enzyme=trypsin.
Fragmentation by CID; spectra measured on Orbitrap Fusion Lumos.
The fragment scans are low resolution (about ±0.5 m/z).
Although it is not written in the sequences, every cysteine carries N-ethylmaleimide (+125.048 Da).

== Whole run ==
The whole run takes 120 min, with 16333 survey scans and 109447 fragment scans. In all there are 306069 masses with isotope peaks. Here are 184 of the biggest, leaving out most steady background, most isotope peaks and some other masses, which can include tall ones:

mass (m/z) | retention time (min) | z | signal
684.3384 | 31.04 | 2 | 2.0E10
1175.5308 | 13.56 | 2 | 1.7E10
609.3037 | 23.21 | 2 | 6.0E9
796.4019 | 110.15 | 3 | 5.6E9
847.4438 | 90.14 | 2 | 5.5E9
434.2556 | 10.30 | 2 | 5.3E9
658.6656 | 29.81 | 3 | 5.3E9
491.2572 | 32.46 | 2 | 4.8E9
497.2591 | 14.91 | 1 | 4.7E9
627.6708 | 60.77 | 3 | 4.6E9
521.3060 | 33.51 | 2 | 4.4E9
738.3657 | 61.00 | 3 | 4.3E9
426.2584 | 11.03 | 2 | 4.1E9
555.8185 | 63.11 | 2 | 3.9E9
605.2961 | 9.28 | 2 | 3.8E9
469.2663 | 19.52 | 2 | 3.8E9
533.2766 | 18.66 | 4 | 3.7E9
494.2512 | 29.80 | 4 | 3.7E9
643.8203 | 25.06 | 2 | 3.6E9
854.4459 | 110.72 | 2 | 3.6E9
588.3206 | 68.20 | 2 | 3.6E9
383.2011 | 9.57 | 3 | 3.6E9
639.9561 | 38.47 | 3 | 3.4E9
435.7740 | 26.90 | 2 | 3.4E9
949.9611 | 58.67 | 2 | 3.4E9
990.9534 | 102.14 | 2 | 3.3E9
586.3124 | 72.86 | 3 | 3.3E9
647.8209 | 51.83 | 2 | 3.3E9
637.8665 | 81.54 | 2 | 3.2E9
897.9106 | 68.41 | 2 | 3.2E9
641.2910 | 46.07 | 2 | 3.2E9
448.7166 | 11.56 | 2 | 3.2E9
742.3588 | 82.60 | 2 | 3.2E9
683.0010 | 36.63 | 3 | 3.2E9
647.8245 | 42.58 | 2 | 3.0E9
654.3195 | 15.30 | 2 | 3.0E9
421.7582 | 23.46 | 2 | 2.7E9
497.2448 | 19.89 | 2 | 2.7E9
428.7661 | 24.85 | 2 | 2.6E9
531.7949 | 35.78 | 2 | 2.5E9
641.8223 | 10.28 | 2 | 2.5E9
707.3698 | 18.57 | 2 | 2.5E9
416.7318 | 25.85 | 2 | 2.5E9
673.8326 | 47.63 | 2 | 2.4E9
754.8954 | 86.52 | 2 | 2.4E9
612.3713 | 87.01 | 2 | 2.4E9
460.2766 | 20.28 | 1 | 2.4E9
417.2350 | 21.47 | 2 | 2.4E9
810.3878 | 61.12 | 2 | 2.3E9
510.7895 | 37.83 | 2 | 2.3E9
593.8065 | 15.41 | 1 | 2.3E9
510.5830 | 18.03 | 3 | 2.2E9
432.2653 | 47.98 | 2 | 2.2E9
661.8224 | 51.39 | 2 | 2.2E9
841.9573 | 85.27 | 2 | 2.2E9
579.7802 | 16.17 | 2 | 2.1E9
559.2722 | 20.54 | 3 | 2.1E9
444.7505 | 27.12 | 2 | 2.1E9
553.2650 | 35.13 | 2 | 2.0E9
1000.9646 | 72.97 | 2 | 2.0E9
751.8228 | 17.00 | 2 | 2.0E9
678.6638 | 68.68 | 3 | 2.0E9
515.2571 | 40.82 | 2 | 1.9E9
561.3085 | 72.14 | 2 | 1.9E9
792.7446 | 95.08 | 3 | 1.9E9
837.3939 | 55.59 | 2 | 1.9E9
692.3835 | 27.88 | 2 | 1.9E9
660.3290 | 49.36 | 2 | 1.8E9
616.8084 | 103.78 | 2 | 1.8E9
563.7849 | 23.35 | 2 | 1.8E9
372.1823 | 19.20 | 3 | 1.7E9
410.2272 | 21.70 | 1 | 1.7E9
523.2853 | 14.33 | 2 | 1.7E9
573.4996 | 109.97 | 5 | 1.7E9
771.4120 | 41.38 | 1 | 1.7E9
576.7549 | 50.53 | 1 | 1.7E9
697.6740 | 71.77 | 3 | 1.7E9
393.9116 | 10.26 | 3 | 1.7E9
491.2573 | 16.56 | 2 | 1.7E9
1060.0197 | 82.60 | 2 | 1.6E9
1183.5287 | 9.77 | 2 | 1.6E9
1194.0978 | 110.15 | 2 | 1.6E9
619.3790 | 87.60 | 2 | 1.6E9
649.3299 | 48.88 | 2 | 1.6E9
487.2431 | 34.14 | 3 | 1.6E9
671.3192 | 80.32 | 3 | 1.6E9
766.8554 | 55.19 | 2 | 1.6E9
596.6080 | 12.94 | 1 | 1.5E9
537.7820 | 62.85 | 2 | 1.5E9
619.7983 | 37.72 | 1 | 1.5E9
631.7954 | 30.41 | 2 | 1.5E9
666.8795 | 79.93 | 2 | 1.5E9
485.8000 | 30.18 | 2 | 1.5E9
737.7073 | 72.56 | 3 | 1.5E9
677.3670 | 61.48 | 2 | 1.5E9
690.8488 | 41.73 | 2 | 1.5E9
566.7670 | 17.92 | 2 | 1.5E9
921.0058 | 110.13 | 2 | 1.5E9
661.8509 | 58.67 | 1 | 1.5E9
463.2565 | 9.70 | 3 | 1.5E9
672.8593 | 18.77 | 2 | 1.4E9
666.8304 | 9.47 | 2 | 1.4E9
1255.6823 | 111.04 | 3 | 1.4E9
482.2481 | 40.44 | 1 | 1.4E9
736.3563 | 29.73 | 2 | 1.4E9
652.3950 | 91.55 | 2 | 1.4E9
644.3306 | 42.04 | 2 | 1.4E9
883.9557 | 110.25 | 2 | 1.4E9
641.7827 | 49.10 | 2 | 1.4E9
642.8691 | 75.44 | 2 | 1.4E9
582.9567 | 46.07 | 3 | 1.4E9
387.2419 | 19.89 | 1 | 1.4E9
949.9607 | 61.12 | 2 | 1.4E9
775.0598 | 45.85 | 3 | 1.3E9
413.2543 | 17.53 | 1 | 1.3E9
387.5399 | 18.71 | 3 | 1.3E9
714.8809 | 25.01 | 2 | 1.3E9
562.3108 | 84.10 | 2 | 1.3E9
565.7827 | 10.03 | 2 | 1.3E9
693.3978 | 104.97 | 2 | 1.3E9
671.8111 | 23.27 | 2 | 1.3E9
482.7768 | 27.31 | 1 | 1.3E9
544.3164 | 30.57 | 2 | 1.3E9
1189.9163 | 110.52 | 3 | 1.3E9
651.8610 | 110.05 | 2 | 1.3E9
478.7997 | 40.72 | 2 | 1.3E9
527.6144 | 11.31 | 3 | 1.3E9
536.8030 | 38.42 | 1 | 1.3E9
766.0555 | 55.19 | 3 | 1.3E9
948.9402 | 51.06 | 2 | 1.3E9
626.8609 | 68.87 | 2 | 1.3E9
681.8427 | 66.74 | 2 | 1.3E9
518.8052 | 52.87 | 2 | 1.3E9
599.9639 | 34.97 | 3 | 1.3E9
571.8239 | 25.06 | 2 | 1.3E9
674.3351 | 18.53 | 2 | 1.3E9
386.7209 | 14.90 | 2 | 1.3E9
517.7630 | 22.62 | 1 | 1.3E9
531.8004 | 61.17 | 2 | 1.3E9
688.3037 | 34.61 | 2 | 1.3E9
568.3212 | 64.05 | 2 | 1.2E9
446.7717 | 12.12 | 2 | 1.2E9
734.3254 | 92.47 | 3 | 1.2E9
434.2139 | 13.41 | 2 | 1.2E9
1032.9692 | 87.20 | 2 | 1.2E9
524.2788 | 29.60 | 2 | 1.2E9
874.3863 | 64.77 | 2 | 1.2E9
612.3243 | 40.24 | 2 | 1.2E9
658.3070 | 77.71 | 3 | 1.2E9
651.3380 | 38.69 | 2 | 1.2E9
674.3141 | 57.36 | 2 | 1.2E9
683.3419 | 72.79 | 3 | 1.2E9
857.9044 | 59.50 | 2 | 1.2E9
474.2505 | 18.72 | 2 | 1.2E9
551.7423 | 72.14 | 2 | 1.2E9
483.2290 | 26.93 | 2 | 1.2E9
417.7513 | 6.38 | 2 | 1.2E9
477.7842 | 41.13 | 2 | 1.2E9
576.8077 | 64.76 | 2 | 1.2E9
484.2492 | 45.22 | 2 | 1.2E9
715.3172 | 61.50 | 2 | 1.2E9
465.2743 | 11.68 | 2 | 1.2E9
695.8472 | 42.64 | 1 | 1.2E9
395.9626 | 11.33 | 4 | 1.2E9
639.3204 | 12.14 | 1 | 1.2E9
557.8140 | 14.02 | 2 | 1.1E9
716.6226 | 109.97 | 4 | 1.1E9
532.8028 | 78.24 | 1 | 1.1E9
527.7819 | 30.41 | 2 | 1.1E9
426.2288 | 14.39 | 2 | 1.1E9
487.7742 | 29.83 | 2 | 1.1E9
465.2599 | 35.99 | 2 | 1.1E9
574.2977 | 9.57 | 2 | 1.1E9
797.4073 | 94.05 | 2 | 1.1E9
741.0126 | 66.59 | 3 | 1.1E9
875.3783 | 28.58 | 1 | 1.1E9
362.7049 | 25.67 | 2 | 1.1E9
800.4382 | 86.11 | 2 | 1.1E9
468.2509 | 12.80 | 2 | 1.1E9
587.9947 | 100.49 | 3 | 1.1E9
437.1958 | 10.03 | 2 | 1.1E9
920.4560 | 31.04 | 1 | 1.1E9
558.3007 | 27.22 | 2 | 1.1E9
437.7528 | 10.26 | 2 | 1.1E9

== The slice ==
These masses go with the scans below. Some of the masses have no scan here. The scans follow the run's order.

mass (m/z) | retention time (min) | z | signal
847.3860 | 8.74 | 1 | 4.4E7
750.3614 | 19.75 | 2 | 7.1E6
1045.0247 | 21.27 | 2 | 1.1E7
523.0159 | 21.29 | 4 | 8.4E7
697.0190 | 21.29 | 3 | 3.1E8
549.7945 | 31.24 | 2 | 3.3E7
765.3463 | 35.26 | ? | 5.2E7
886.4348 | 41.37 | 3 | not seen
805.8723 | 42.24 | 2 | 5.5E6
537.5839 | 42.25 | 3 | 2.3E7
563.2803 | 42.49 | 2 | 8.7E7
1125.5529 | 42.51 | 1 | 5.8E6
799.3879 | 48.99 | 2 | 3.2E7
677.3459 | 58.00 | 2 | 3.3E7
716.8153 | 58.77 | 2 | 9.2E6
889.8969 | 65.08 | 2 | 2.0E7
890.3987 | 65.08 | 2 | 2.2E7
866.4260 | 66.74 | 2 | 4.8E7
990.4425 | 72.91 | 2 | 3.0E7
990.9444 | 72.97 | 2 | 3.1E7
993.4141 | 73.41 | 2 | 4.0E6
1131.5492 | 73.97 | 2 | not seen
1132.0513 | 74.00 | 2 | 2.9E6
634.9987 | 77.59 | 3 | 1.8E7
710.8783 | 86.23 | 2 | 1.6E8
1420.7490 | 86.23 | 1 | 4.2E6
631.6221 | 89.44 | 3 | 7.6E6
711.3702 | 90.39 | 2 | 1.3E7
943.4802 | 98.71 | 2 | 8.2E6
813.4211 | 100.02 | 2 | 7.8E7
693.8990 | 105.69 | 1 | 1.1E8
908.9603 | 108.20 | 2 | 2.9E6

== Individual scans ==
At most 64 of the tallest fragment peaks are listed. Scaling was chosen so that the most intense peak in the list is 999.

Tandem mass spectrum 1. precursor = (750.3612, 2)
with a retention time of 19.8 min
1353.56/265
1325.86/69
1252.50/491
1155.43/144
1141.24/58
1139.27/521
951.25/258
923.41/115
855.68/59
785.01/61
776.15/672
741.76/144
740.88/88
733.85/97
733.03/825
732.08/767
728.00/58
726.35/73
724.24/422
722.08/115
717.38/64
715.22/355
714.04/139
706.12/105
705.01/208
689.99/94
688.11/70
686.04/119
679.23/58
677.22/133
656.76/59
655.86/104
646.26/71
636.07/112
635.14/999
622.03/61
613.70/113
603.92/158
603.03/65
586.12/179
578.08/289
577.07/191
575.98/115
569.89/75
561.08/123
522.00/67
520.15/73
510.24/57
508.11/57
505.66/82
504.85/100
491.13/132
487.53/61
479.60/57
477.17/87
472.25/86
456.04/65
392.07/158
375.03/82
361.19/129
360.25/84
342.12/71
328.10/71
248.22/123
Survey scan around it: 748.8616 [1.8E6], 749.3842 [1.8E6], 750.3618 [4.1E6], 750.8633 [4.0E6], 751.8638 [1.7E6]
Call: RQMTGSDFSEITK
Reliability: 80%
Peak identities:
248.22	y2
361.19	y3
472.25	y4-H2O
577.07	y5
677.22	b12 2+
724.24	y6
776.15	b7
923.41	b8
1139.27	b10
1252.50	b11
1353.56	b12

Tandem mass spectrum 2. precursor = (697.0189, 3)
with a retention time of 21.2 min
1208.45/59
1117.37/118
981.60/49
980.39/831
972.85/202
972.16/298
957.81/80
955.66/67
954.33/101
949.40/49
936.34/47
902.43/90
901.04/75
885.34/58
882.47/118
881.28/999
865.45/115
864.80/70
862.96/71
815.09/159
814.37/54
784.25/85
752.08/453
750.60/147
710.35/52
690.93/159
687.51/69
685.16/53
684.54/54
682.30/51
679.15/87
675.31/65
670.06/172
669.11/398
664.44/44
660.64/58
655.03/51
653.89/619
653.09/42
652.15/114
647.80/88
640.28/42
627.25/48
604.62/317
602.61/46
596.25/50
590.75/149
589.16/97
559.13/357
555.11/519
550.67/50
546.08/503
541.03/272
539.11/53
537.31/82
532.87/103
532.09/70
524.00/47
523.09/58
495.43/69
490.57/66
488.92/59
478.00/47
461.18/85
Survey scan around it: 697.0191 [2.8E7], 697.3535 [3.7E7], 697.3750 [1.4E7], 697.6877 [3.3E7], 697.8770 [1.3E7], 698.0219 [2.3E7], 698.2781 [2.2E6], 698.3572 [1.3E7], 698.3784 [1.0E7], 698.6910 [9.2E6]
Call: ERGITINTSHVEYQTANR
Reliability: 99%
Peak identities:
461.18	y4
546.08	b10-H2O 2+
555.11	b10 2+
559.13	y9 2+
589.16	y5
602.61	y10 2+
604.62	b11 2+
652.15	b6-H2O
669.11	b12 2+
690.93	precursor-H2O 3+
710.35	y12 2+
750.60	b13 2+
752.08	y6
784.25	b7
815.09	b14 2+
865.45	b15 2+
881.28	y7
882.47	y7 isotope
885.34	b8
901.04	b16 2+
902.43	y16 2+
954.33	b9-H2O
957.81	b17 2+
972.16	b9 or y17-NH3 2+
980.39	y8
1117.37	y9
1208.45	b11

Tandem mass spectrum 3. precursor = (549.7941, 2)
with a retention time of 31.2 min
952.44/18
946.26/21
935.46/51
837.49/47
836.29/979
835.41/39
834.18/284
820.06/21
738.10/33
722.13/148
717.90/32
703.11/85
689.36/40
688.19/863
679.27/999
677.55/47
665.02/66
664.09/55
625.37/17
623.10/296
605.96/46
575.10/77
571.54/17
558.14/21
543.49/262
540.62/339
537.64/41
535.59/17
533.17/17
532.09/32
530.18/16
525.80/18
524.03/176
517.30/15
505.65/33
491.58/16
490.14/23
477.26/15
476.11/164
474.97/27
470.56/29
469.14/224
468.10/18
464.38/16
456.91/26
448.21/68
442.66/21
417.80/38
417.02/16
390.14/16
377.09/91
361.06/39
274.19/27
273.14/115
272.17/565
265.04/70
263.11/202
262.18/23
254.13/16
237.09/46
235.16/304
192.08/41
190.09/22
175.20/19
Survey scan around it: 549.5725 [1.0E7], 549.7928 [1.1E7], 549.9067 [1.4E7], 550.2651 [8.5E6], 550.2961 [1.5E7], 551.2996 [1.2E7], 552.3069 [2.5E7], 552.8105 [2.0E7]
Call: YVNVVYVDK
Reliability: 99%
Peak identities:
235.16	a2
262.18	y2
263.11	b2
361.06	y3
377.09	b3
448.21	a4
476.11	b4
477.26	b4 isotope
524.03	y4
540.62	precursor-H2O 2+
558.14	b5-NH3
575.10	b5
623.10	y5
722.13	y6
738.10	b6
836.29	y7

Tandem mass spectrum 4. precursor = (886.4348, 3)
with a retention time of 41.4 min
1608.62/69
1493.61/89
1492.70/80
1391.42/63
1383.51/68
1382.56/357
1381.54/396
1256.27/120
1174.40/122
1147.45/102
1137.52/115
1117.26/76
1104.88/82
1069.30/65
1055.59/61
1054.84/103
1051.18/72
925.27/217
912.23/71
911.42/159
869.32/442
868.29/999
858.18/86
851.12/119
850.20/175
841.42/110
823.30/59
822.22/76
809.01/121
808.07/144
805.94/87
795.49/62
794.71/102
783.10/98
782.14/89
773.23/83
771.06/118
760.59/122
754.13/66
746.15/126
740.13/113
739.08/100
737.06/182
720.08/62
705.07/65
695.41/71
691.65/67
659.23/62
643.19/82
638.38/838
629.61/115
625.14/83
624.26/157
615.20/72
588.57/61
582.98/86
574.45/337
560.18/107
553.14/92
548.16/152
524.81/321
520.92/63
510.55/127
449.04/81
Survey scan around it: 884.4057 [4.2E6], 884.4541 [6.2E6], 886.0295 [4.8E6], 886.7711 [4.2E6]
Call: RYEVPHEHVQPFSGNAPSSLNYK selected as M+1
Reliability: 90%
Peak identities:
449.04	b3
524.81	b8 2+
548.16	b4
560.18	y11-H2O 2+
574.45	b9 2+
624.26	y5
625.14	y5 isotope
638.38	b10 2+
643.19	y12 2+
760.59	b12 2+
783.10	b21 3+
911.42	b7
912.23	b7 isotope
925.27	b16 2+
1054.84	y19 2+
1104.88	y20 2+
1117.26	b20 2+
1137.52	y11
1147.45	b9
1174.40	b21 2+
1381.54	y13
1382.56	y13 isotope
1608.62	y15

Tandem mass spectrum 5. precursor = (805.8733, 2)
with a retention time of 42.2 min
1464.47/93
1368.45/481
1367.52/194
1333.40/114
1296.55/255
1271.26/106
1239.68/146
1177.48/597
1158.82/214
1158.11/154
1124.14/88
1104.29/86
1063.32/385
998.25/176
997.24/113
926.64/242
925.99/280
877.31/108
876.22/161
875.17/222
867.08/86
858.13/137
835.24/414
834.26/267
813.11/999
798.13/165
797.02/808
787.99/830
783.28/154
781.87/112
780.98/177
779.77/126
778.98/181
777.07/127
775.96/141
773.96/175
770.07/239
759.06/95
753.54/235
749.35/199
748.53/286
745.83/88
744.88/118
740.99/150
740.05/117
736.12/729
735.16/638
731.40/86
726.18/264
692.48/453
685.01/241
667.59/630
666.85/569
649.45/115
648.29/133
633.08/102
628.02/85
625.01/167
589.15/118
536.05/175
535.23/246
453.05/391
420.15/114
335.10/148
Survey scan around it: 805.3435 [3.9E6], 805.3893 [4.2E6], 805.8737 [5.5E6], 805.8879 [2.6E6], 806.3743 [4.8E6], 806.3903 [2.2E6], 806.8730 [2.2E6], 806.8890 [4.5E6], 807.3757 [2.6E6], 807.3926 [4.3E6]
Call: NYGVNHISTGDMFR
Reliability: 99%
Peak identities:
335.10	b3
453.05	y3
589.15	y10 2+
625.01	y5
667.59	y12 2+
685.01	b6
726.18	y6
797.02	precursor-H2O 2+
813.11	y7
1063.32	y9
1177.48	y10
1271.26	b12-H2O
1333.40	y12

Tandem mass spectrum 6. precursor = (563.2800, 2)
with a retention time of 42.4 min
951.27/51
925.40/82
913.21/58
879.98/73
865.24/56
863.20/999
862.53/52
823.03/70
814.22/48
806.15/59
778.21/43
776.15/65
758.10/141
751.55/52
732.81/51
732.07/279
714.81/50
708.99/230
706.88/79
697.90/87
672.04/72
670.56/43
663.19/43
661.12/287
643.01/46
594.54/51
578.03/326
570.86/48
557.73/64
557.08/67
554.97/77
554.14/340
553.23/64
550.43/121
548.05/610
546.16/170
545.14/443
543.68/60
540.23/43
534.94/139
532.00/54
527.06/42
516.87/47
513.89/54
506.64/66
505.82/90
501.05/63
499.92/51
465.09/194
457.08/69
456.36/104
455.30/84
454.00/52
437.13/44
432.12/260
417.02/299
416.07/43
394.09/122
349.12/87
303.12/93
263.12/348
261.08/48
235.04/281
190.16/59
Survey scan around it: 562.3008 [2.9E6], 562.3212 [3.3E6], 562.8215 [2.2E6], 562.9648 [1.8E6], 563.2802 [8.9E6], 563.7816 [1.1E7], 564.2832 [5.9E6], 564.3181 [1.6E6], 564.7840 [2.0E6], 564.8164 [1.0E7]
Call: YVMALMNGAR
Reliability: 99%
Peak identities:
235.04	a2
263.12	b2
303.12	y3
394.09	b3
417.02	y4
432.12	y8 2+
437.13	a4
465.09	b4
548.05	y5
554.14	precursor-H2O 2+
578.03	b5
661.12	y6
708.99	b6
732.07	y7
806.15	b7-NH3
863.20	y8
951.27	b9

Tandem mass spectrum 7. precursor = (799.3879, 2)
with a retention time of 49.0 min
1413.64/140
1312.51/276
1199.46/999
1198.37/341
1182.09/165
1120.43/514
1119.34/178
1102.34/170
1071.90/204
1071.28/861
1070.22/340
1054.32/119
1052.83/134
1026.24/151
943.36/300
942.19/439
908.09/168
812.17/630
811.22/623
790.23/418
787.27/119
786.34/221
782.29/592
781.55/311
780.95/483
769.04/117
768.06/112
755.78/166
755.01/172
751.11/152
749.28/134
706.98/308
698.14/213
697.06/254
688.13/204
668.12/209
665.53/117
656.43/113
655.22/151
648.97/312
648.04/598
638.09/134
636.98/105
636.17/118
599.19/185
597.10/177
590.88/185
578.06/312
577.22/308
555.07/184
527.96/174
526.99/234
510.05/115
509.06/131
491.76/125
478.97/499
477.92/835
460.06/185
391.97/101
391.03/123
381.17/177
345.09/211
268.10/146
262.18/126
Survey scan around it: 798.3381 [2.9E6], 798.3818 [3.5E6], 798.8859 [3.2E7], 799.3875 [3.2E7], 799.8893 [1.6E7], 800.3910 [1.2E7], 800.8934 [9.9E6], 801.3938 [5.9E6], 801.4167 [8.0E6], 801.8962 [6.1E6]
Call: SPTLQQMYAVSESR selected as M+1
Reliability: 98%
Peak identities:
268.10	b3-H2O
381.17	b4-H2O
391.03	y3
460.06	y4-H2O
477.92	y4
509.06	b5-H2O
526.99	b5
577.22	y5
638.09	b6-NH3
648.04	y6
648.97	y6 isotope
655.22	b6
706.98	y12 2+
768.06	b7-H2O
769.04	b7-NH3
786.34	b7
787.27	b7 isotope
811.22	y7
942.19	y8
943.36	y8 isotope
1070.22	y9
1102.34	b10-NH3
1119.34	b10
1198.37	y10

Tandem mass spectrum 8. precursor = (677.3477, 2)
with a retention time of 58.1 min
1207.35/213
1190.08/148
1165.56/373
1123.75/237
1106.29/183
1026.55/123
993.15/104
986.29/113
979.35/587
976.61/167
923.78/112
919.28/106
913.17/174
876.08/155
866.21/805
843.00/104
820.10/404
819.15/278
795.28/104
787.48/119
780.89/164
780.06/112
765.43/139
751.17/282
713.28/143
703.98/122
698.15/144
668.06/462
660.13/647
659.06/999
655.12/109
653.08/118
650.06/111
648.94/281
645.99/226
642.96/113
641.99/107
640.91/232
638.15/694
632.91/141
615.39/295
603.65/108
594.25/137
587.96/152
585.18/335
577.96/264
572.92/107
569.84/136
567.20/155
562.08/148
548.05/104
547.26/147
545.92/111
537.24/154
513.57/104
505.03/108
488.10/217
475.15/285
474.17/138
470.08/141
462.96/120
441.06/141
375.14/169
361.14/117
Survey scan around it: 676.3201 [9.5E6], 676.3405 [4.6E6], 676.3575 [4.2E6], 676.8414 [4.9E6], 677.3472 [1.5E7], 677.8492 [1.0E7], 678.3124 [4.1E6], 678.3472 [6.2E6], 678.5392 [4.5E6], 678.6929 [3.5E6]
Call: TSGELDIYNITK
Reliability: 99%
Peak identities:
361.14	y3
375.14	b4
470.08	b5-H2O
475.15	y4
488.10	b5
585.18	b6-H2O
638.15	y5
668.06	precursor-H2O 2+
698.15	b7-H2O
751.17	y6
866.21	y7
979.35	y8
993.15	b9
1106.29	b10
1165.56	y10
1207.35	b11

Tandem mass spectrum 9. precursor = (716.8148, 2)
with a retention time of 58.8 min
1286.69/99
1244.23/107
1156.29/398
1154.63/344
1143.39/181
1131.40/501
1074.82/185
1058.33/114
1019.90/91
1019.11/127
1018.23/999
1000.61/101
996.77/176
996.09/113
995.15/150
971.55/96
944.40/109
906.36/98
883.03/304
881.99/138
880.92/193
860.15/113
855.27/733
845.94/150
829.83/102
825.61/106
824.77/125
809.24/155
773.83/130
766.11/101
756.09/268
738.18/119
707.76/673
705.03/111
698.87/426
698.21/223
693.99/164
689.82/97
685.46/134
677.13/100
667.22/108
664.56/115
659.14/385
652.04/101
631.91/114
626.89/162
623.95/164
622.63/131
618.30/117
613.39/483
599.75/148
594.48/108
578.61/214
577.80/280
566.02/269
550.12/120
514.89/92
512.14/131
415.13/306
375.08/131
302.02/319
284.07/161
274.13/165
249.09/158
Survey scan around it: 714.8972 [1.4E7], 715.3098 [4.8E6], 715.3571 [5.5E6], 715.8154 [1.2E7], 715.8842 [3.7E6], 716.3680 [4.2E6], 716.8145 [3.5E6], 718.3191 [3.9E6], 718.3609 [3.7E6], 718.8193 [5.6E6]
Call: DWLYVEDHCK
Reliability: 99%
Peak identities:
274.13	a2
284.07	b2-H2O
302.02	b2
375.08	y2
415.13	b3
512.14	y3
550.12	a4
659.14	y9 2+ or b5-H2O
677.13	b5
707.76	precursor-H2O 2+
738.18	y5-H2O
756.09	y5
855.27	y6
1018.23	y7
1019.11	y7 isotope
1058.33	b8
1131.40	y8

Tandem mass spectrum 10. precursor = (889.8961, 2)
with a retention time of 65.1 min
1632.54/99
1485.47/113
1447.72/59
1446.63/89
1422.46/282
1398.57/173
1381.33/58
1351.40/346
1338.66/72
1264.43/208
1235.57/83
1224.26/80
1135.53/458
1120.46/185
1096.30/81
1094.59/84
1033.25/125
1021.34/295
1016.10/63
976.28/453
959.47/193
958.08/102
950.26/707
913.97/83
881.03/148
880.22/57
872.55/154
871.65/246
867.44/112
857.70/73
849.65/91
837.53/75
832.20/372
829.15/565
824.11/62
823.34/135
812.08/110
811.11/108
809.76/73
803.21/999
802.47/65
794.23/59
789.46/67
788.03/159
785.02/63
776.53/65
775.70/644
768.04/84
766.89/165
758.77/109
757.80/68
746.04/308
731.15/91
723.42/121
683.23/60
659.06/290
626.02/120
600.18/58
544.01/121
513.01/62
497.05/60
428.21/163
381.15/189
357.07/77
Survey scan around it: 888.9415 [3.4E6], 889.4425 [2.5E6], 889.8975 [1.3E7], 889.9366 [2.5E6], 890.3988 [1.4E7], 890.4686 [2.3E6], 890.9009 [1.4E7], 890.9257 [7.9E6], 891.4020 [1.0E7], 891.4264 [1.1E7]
Call: DIQASENAFGSDYSFK
Reliability: 99%
Peak identities:
357.07	b3
381.15	y3
428.21	b4
497.05	b5-H2O
544.01	y4
626.02	b6-H2O
659.06	y5
746.04	y6
766.89	y14-H2O 2+
775.70	y14 2+
785.02	y7-H2O
803.21	y7
811.11	b8-H2O
812.08	b8-NH3
823.34	y15-H2O 2+
829.15	b8
832.20	y15 2+
881.03	precursor-H2O 2+
950.26	y8
976.28	b9
1016.10	b10-NH3
1021.34	y9
1033.25	b10
1120.46	b11
1135.53	y10
1235.57	b12
1264.43	y11
1351.40	y12
1381.33	b13-NH3
1398.57	b13
1422.46	y13
1485.47	b14
1632.54	b15

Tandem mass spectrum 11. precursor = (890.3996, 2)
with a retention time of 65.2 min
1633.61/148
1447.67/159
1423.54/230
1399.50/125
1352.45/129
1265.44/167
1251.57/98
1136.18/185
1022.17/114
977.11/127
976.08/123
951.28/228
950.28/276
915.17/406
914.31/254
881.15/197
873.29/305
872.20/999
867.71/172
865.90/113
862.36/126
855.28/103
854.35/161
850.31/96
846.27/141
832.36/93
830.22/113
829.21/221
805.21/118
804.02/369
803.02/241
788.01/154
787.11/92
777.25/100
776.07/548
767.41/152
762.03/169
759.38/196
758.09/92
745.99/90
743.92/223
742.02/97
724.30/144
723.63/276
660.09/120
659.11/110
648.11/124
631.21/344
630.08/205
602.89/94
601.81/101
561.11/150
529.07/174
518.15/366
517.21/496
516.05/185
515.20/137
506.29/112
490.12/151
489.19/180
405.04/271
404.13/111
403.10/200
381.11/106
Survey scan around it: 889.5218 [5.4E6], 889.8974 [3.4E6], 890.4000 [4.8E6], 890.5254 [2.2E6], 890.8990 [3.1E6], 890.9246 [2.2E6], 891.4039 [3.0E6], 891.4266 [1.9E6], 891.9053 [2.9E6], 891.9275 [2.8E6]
Against scan 10, this peptide measures about 1.01 Da heavier. The peaks in common include that scan's y3, y5, y6, y7, y8 and y14 2+.
Call: DIQASEN(deam)AFGSDYSFK
Reliability: 75%
Peak identities:
381.11	y3
515.20	b5
659.11	y5
745.99	y6
759.38	b7
776.07	y14 2+
803.02	y7
881.15	precursor-H2O 2+
950.28	y8
977.11	b9
1136.18	y10
1265.44	y11
1352.45	y12
1399.50	b13
1423.54	y13
1633.61	b15

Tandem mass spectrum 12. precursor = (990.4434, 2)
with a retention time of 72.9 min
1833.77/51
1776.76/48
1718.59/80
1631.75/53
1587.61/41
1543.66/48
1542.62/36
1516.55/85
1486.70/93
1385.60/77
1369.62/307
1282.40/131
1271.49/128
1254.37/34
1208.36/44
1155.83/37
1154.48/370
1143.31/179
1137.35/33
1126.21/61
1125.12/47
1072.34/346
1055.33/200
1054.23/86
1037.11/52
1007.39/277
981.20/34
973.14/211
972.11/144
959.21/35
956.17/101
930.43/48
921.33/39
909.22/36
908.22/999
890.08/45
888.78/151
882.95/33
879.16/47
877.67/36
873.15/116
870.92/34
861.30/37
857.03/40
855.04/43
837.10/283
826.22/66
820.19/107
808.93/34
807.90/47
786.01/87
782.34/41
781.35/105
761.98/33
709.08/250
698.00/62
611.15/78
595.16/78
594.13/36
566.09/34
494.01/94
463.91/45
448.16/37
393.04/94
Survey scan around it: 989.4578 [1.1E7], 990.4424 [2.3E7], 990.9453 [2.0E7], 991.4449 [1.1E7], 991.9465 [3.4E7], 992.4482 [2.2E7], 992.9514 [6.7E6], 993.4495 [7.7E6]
Call: AYNDFSQFVAQNTTMDK
Reliability: 99%
Peak identities:
393.04	y3
463.91	b4
494.01	y4
594.13	b5-NH3
595.16	y5
611.15	b5
698.00	b6
709.08	y6
820.19	y7-NH3
826.22	b7
837.10	y7
873.15	y15 2+
908.22	y8
909.22	y8 isotope
956.17	b8-NH3
973.14	b8
981.20	precursor-H2O 2+
1007.39	y9
1054.23	b9-H2O
1055.33	b9-NH3
1072.34	b9
1126.21	b10-NH3
1137.35	y10-NH3
1143.31	b10
1154.48	y10
1254.37	b11-NH3
1271.49	b11
1282.40	y11
1369.62	y12
1385.60	b12
1486.70	b13
1516.55	y13
1587.61	b14
1631.75	y14
1718.59	b15
1833.77	b16

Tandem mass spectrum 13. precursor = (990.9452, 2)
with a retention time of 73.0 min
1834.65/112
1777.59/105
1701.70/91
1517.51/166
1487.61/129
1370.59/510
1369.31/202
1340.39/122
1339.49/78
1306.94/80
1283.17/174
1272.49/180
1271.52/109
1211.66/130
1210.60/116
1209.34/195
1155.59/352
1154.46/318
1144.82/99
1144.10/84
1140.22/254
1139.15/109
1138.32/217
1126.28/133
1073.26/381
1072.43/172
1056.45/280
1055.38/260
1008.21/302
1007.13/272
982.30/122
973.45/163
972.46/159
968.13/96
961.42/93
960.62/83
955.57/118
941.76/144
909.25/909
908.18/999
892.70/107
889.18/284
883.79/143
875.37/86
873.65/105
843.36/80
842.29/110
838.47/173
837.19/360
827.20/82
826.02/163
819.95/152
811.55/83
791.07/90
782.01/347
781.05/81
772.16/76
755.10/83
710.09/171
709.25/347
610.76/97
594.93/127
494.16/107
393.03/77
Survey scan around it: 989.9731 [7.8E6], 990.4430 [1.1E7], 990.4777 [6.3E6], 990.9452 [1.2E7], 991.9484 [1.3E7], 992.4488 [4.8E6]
Call: AYNDFSQFVAQN(deam)TTMDK
Reliability: 40%
Runners-up: AYNDFSQFVAQ(deam)NTTMDK (25%); AYNDFSQ(deam)FVAQNTTMDK (15%); AYNDFSQFVAQNTTMDK selected as M+1 (5%)
Peak identities, taking the likeliest candidate:
393.03	y3
494.16	y4
826.02	b7
827.20	b7 isotope
838.47	y7
955.57	y16 2+
973.45	b8
1008.21	y9
1055.38	b9-NH3
1072.43	b9
1126.28	b10-NH3
1138.32	y10-NH3
1139.15	y10-NH3 isotope
1155.59	y10
1271.52	b11
1370.59	y12
1487.61	b13
1517.51	y13
1701.70	b15-H2O
1834.65	b16

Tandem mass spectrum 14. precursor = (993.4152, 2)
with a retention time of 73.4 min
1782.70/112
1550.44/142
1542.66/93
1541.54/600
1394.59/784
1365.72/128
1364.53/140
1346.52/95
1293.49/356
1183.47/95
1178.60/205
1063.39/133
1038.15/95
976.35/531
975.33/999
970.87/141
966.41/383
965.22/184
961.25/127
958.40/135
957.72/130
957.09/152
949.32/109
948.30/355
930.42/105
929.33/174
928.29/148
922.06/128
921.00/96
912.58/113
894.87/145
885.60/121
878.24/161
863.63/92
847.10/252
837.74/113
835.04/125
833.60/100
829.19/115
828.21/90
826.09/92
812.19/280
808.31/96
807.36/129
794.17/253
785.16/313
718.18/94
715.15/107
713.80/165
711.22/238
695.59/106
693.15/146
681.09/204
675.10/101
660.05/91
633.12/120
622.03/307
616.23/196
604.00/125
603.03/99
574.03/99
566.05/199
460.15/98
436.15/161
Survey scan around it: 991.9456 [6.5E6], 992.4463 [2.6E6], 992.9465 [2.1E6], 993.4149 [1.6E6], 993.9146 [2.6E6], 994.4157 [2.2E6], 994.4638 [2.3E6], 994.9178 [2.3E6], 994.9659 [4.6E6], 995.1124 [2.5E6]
Call: GSATQFTDDDYYWTMGK
Reliability: 99%
Peak identities:
436.15	y4
622.03	y5
675.10	b7-H2O
693.15	b7
785.16	y6
948.30	y7
949.32	y7 isotope
1038.15	b10
1063.39	y8
1178.60	y9
1183.47	b11-H2O
1293.49	y10
1346.52	b12-H2O
1364.53	b12
1365.72	b12 isotope
1394.59	y11
1541.54	y12
1542.66	y12 isotope
1550.44	b13
1782.70	b15

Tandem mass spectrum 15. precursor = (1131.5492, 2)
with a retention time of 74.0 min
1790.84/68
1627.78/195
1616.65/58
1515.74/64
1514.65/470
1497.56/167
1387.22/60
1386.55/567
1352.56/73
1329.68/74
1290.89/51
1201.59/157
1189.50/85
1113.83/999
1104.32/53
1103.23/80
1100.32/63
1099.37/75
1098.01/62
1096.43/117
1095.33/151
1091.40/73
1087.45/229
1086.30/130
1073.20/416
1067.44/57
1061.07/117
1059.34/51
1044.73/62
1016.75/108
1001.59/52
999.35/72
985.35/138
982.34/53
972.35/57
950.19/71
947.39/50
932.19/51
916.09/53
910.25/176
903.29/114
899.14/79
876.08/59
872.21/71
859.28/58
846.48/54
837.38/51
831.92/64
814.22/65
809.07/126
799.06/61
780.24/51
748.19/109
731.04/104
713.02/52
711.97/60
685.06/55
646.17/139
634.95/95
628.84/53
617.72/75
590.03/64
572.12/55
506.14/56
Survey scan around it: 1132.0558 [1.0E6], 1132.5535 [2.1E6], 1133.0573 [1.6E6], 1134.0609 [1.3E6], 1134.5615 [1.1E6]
Call: LEDNYIQGQQYTYSGEILK
Reliability: 99%
Peak identities:
634.95	b5
646.17	y6
731.04	b6-NH3
748.19	b6
809.07	y7
814.22	y14 2+
859.28	b7-NH3
876.08	b7
910.25	y8
916.09	b8-NH3
1061.07	b9
1073.20	y9
1189.50	b10
1201.59	y10
1329.68	y11
1352.56	b11
1386.55	y12
1497.56	y13-NH3
1514.65	y13
1515.74	y13 isotope
1616.65	b13
1627.78	y14
1790.84	y15

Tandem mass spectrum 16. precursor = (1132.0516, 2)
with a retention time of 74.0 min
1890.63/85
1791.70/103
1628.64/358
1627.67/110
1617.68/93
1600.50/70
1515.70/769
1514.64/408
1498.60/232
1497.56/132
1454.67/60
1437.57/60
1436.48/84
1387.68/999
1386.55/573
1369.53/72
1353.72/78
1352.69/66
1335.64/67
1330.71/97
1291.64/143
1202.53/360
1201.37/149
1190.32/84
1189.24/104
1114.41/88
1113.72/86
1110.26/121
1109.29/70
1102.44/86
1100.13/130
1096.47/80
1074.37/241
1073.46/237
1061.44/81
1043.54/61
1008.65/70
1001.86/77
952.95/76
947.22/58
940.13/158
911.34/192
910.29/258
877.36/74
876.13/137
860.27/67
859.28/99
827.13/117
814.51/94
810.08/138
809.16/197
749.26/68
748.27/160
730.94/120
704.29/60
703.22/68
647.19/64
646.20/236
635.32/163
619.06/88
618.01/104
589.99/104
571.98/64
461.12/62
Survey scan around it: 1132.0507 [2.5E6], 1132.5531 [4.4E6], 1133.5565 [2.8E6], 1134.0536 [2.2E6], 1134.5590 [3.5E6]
Relative to scan 15, the neutral mass is about 1.00 Da heavier. Recurring here: that scan's b5, b6, b7, b9, y6, y7, y8 and y9.
Call: LEDNYIQGQQ(deam)YTYSGEILK
Reliability: 85%
Peak identities:
618.01	b5-NH3
635.32	b5
646.20	y6
647.19	y6 isotope
748.27	b6
749.26	b6 isotope
809.16	y7
859.28	b7-NH3
860.27	b7-NH3 isotope
876.13	b7
910.29	y8
911.34	y8 isotope
1001.86	y17-H2O 2+
1043.54	b9-H2O
1061.44	b9
1073.46	y9
1202.53	y10
1330.71	y11
1335.64	b11-H2O
1353.72	b11
1369.53	y12-H2O
1387.68	y12
1436.48	b12-H2O
1454.67	b12
1497.56	y13-H2O
1498.60	y13-NH3
1515.70	y13
1600.50	b13-NH3
1617.68	b13
1628.64	y14
1791.70	y15
1890.63	b16

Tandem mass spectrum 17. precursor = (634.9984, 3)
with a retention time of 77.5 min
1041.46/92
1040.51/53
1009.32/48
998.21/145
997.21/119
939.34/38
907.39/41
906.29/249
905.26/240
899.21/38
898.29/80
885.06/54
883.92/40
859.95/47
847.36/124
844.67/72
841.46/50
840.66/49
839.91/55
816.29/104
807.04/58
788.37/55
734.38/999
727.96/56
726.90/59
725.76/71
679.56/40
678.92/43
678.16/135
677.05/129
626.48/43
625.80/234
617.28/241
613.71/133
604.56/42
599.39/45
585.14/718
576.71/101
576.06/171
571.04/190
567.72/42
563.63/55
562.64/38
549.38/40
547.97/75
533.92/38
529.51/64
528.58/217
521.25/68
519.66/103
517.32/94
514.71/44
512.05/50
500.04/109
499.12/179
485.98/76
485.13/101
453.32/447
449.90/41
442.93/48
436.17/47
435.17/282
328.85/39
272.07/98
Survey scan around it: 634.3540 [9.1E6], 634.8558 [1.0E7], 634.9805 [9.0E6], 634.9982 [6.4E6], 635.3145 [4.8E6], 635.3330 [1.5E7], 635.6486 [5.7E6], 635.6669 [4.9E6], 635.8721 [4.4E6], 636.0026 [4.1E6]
Call: QRTGQGLEWIGEIYPR
Reliability: 99%
Peak identities:
272.07	y2
435.17	y3
436.17	y3 isotope
517.32	y8 2+
519.66	b9-H2O 2+
528.58	b9 2+
571.04	b5
576.71	b10-NH3 2+ or b10-H2O 2+
585.14	b10 2+
613.71	b11 2+
677.05	y5
678.16	b12 2+
734.38	y6
816.29	b14 2+
847.36	y7

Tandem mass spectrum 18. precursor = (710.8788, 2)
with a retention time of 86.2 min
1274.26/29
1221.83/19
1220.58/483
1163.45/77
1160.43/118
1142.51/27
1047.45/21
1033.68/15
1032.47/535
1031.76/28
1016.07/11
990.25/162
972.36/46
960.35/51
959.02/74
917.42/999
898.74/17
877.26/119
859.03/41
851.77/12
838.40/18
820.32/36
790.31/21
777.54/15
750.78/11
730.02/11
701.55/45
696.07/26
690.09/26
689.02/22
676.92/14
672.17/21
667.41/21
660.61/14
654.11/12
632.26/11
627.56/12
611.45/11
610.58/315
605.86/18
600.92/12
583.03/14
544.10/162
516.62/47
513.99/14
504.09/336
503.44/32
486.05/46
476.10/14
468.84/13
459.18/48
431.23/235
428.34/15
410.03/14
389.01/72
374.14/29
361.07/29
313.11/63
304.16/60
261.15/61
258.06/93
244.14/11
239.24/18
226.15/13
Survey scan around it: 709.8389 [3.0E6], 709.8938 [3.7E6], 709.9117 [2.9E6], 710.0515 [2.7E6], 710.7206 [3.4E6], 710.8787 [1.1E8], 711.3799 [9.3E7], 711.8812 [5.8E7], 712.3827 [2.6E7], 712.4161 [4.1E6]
Call: SLGMDPIYLGINK
Reliability: 99%
Peak identities:
258.06	b3
261.15	y2
361.07	a4
374.14	y3
389.01	b4
431.23	y4
459.18	y8 2+
486.05	b5-H2O
504.09	b5
516.62	y9 2+
544.10	y5
610.58	y11 2+
667.41	y12 2+
696.07	b7-H2O
820.32	y7
877.26	b8
917.42	y8
972.36	b9-H2O
990.25	b9
1032.47	y9
1047.45	b10
1142.51	b11-H2O
1160.43	b11
1163.45	y10
1220.58	y11

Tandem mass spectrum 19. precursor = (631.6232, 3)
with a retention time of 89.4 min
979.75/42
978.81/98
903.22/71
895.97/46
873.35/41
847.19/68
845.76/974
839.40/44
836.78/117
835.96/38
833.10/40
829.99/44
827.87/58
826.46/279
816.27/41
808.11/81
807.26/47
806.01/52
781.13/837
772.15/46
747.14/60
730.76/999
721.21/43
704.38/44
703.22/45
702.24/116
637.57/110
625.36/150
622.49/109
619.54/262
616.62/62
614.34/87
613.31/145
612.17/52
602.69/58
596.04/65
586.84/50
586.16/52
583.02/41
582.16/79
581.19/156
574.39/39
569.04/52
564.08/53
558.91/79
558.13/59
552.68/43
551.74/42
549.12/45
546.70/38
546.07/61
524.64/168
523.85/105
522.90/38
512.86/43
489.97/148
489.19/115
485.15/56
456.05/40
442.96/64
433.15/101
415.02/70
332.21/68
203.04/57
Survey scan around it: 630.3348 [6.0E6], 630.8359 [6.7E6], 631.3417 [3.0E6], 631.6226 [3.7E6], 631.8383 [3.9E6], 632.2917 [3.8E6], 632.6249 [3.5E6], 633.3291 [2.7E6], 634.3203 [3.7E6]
Call: SDETGELIYHFDFYR selected as M+1
Reliability: 99%
Peak identities:
203.04	b2
332.21	b3
433.15	b4
524.64	y7 2+
581.19	y8 2+
619.54	b6
625.36	precursor-H2O 3+
637.57	y9 2+
702.24	y10 2+
730.76	y11 2+
781.13	y12 2+
845.76	y13 2+
903.22	y14 2+

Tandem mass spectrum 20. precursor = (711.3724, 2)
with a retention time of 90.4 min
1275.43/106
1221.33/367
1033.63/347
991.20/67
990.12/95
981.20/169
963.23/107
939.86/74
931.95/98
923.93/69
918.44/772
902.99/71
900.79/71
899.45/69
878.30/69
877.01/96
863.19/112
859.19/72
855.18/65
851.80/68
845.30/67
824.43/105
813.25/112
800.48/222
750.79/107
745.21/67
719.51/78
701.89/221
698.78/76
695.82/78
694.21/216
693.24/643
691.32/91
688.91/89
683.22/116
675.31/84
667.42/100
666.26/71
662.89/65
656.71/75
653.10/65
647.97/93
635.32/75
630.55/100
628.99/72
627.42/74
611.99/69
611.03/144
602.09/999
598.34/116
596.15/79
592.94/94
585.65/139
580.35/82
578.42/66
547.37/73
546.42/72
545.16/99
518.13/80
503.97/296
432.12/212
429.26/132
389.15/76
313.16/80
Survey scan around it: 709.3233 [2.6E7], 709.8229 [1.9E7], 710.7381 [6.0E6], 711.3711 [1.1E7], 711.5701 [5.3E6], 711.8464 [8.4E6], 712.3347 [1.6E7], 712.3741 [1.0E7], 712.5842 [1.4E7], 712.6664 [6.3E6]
Compared with scan 18, the neutral mass is about 0.99 Da heavier. The peaks in common include that scan's b4, b5 and b9.
Call: SLGMDPIYLGIN(deam)K
Reliability: 95%
Peak identities:
389.15	b4
432.12	y4
503.97	b5
545.16	y5
602.09	y11-H2O 2+
691.32	y6-NH3
859.19	b8-H2O
918.44	y8
990.12	b9
991.20	b9 isotope
1033.63	y9
1221.33	y11
1275.43	b12

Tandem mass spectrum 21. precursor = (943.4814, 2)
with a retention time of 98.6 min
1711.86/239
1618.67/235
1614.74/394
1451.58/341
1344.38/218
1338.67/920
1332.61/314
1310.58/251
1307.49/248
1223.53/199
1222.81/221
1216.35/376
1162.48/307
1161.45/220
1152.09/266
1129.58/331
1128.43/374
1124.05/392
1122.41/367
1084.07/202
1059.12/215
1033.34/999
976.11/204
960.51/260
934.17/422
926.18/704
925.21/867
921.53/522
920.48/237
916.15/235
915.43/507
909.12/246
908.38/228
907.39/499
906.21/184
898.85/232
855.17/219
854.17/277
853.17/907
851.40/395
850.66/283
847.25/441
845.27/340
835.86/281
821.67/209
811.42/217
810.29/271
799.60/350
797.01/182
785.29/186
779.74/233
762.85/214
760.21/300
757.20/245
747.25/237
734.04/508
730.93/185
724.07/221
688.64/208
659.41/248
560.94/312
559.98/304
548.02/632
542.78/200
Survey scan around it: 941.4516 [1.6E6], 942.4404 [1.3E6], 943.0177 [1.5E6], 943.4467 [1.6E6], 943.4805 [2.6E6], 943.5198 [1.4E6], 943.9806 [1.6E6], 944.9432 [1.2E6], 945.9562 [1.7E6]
Call: (pyro)-QRTGQGLEWIGEIYPR
Reliability: 99%
Peak identities:
548.02	y4
724.07	b7
730.93	y12 2+
734.04	y6
847.25	y7
853.17	b8
854.17	b8 isotope
934.17	precursor-H2O 2+
1033.34	y8
1162.48	y9
1332.61	y11
1338.67	b12
1451.58	b13
1614.74	b14
1618.67	y14
1711.86	b15

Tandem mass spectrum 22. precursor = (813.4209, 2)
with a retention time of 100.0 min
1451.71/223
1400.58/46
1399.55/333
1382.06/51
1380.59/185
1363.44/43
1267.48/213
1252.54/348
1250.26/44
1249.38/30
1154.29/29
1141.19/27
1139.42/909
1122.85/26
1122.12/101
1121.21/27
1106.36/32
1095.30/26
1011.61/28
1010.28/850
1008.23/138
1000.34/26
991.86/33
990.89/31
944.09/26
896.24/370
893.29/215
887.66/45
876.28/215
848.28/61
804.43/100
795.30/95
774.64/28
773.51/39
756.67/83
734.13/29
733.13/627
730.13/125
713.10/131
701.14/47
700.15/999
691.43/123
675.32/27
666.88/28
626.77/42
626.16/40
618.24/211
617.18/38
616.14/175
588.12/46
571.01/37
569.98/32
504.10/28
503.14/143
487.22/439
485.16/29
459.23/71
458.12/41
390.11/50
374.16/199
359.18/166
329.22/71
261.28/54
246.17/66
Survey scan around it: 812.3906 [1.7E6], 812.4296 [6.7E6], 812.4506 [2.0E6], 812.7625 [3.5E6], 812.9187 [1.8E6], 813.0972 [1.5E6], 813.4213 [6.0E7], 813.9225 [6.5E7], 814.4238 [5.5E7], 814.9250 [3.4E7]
Call: IIFLENYDMQLAR
Reliability: 99%
Peak identities:
246.17	y2
359.18	y3
374.16	b3
459.23	a4
487.22	y4 or b4
616.14	b5
617.18	b5 isotope
618.24	y5
626.77	y10 2+
691.43	y11-H2O 2+
700.15	y11 2+
733.13	y6
734.13	y6 isotope
756.67	y12 2+
804.43	precursor-H2O 2+
876.28	b7-NH3
893.29	b7
896.24	y7
1010.28	y8
1139.42	y9
1252.54	y10
1267.48	b10
1380.59	b11
1399.55	y11
1400.58	y11 isotope
1451.71	b12

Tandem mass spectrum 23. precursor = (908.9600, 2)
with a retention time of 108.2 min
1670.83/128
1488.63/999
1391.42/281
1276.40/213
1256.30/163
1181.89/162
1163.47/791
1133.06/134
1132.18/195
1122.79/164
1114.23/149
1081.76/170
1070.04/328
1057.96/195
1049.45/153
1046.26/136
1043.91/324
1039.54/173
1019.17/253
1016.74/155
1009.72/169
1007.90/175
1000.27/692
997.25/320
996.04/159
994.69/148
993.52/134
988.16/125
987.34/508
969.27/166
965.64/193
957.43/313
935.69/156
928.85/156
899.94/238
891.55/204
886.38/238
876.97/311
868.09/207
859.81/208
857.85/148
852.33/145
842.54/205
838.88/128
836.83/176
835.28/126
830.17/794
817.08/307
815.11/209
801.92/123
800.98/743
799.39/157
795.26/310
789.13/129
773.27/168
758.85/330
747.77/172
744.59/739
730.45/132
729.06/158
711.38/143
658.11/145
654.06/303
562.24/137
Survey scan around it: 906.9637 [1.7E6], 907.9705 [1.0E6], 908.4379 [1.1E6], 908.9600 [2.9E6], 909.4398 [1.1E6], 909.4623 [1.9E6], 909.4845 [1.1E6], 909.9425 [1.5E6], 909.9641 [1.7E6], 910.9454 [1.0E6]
Call: TNLPDIYAVGDCAIVK
Reliability: 99%
Peak identities:
654.06	b6
658.11	y5
744.59	y13 2+
773.27	y6
789.13	a7
817.08	b7
830.17	y7
899.94	precursor-H2O 2+
969.27	b9-H2O
987.34	b9
988.16	b9 isotope
1000.27	y9
1163.47	y10
1276.40	y11
1391.42	y12
1488.63	y13

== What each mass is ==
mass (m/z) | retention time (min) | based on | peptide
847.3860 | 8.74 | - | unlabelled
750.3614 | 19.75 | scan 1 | RQMTGSDFSEITK (uncertain)
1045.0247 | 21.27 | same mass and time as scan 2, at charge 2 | ERGITINTSHVEYQTANR
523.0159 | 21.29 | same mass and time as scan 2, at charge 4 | ERGITINTSHVEYQTANR
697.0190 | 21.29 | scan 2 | ERGITINTSHVEYQTANR
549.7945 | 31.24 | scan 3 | YVNVVYVDK
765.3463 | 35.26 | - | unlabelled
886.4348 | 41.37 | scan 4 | RYEVPHEHVQPFSGNAPSSLNYK selected as M+1
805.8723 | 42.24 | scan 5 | NYGVNHISTGDMFR
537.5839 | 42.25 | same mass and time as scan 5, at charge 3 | NYGVNHISTGDMFR
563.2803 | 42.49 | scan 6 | YVMALMNGAR
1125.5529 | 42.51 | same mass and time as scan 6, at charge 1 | YVMALMNGAR
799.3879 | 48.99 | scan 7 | SPTLQQMYAVSESR selected as M+1
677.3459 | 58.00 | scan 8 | TSGELDIYNITK
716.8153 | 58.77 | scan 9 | DWLYVEDHCK
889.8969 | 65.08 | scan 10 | DIQASENAFGSDYSFK
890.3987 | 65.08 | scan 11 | DIQASEN(deam)AFGSDYSFK (uncertain)
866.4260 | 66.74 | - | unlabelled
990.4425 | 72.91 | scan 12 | AYNDFSQFVAQNTTMDK
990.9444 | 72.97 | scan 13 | AYNDFSQFVAQN(deam)TTMDK (uncertain)
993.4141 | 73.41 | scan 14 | GSATQFTDDDYYWTMGK
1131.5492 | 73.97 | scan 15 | LEDNYIQGQQYTYSGEILK
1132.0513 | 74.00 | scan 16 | LEDNYIQGQQ(deam)YTYSGEILK
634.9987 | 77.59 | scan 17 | QRTGQGLEWIGEIYPR
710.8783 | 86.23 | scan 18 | SLGMDPIYLGINK
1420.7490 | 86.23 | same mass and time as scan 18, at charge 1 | SLGMDPIYLGINK
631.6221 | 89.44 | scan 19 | SDETGELIYHFDFYR selected as M+1
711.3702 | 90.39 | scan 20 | SLGMDPIYLGIN(deam)K
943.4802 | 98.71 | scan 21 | (pyro)-QRTGQGLEWIGEIYPR
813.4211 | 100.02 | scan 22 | IIFLENYDMQLAR
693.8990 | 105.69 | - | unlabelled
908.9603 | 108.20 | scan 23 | TNLPDIYAVGDCAIVK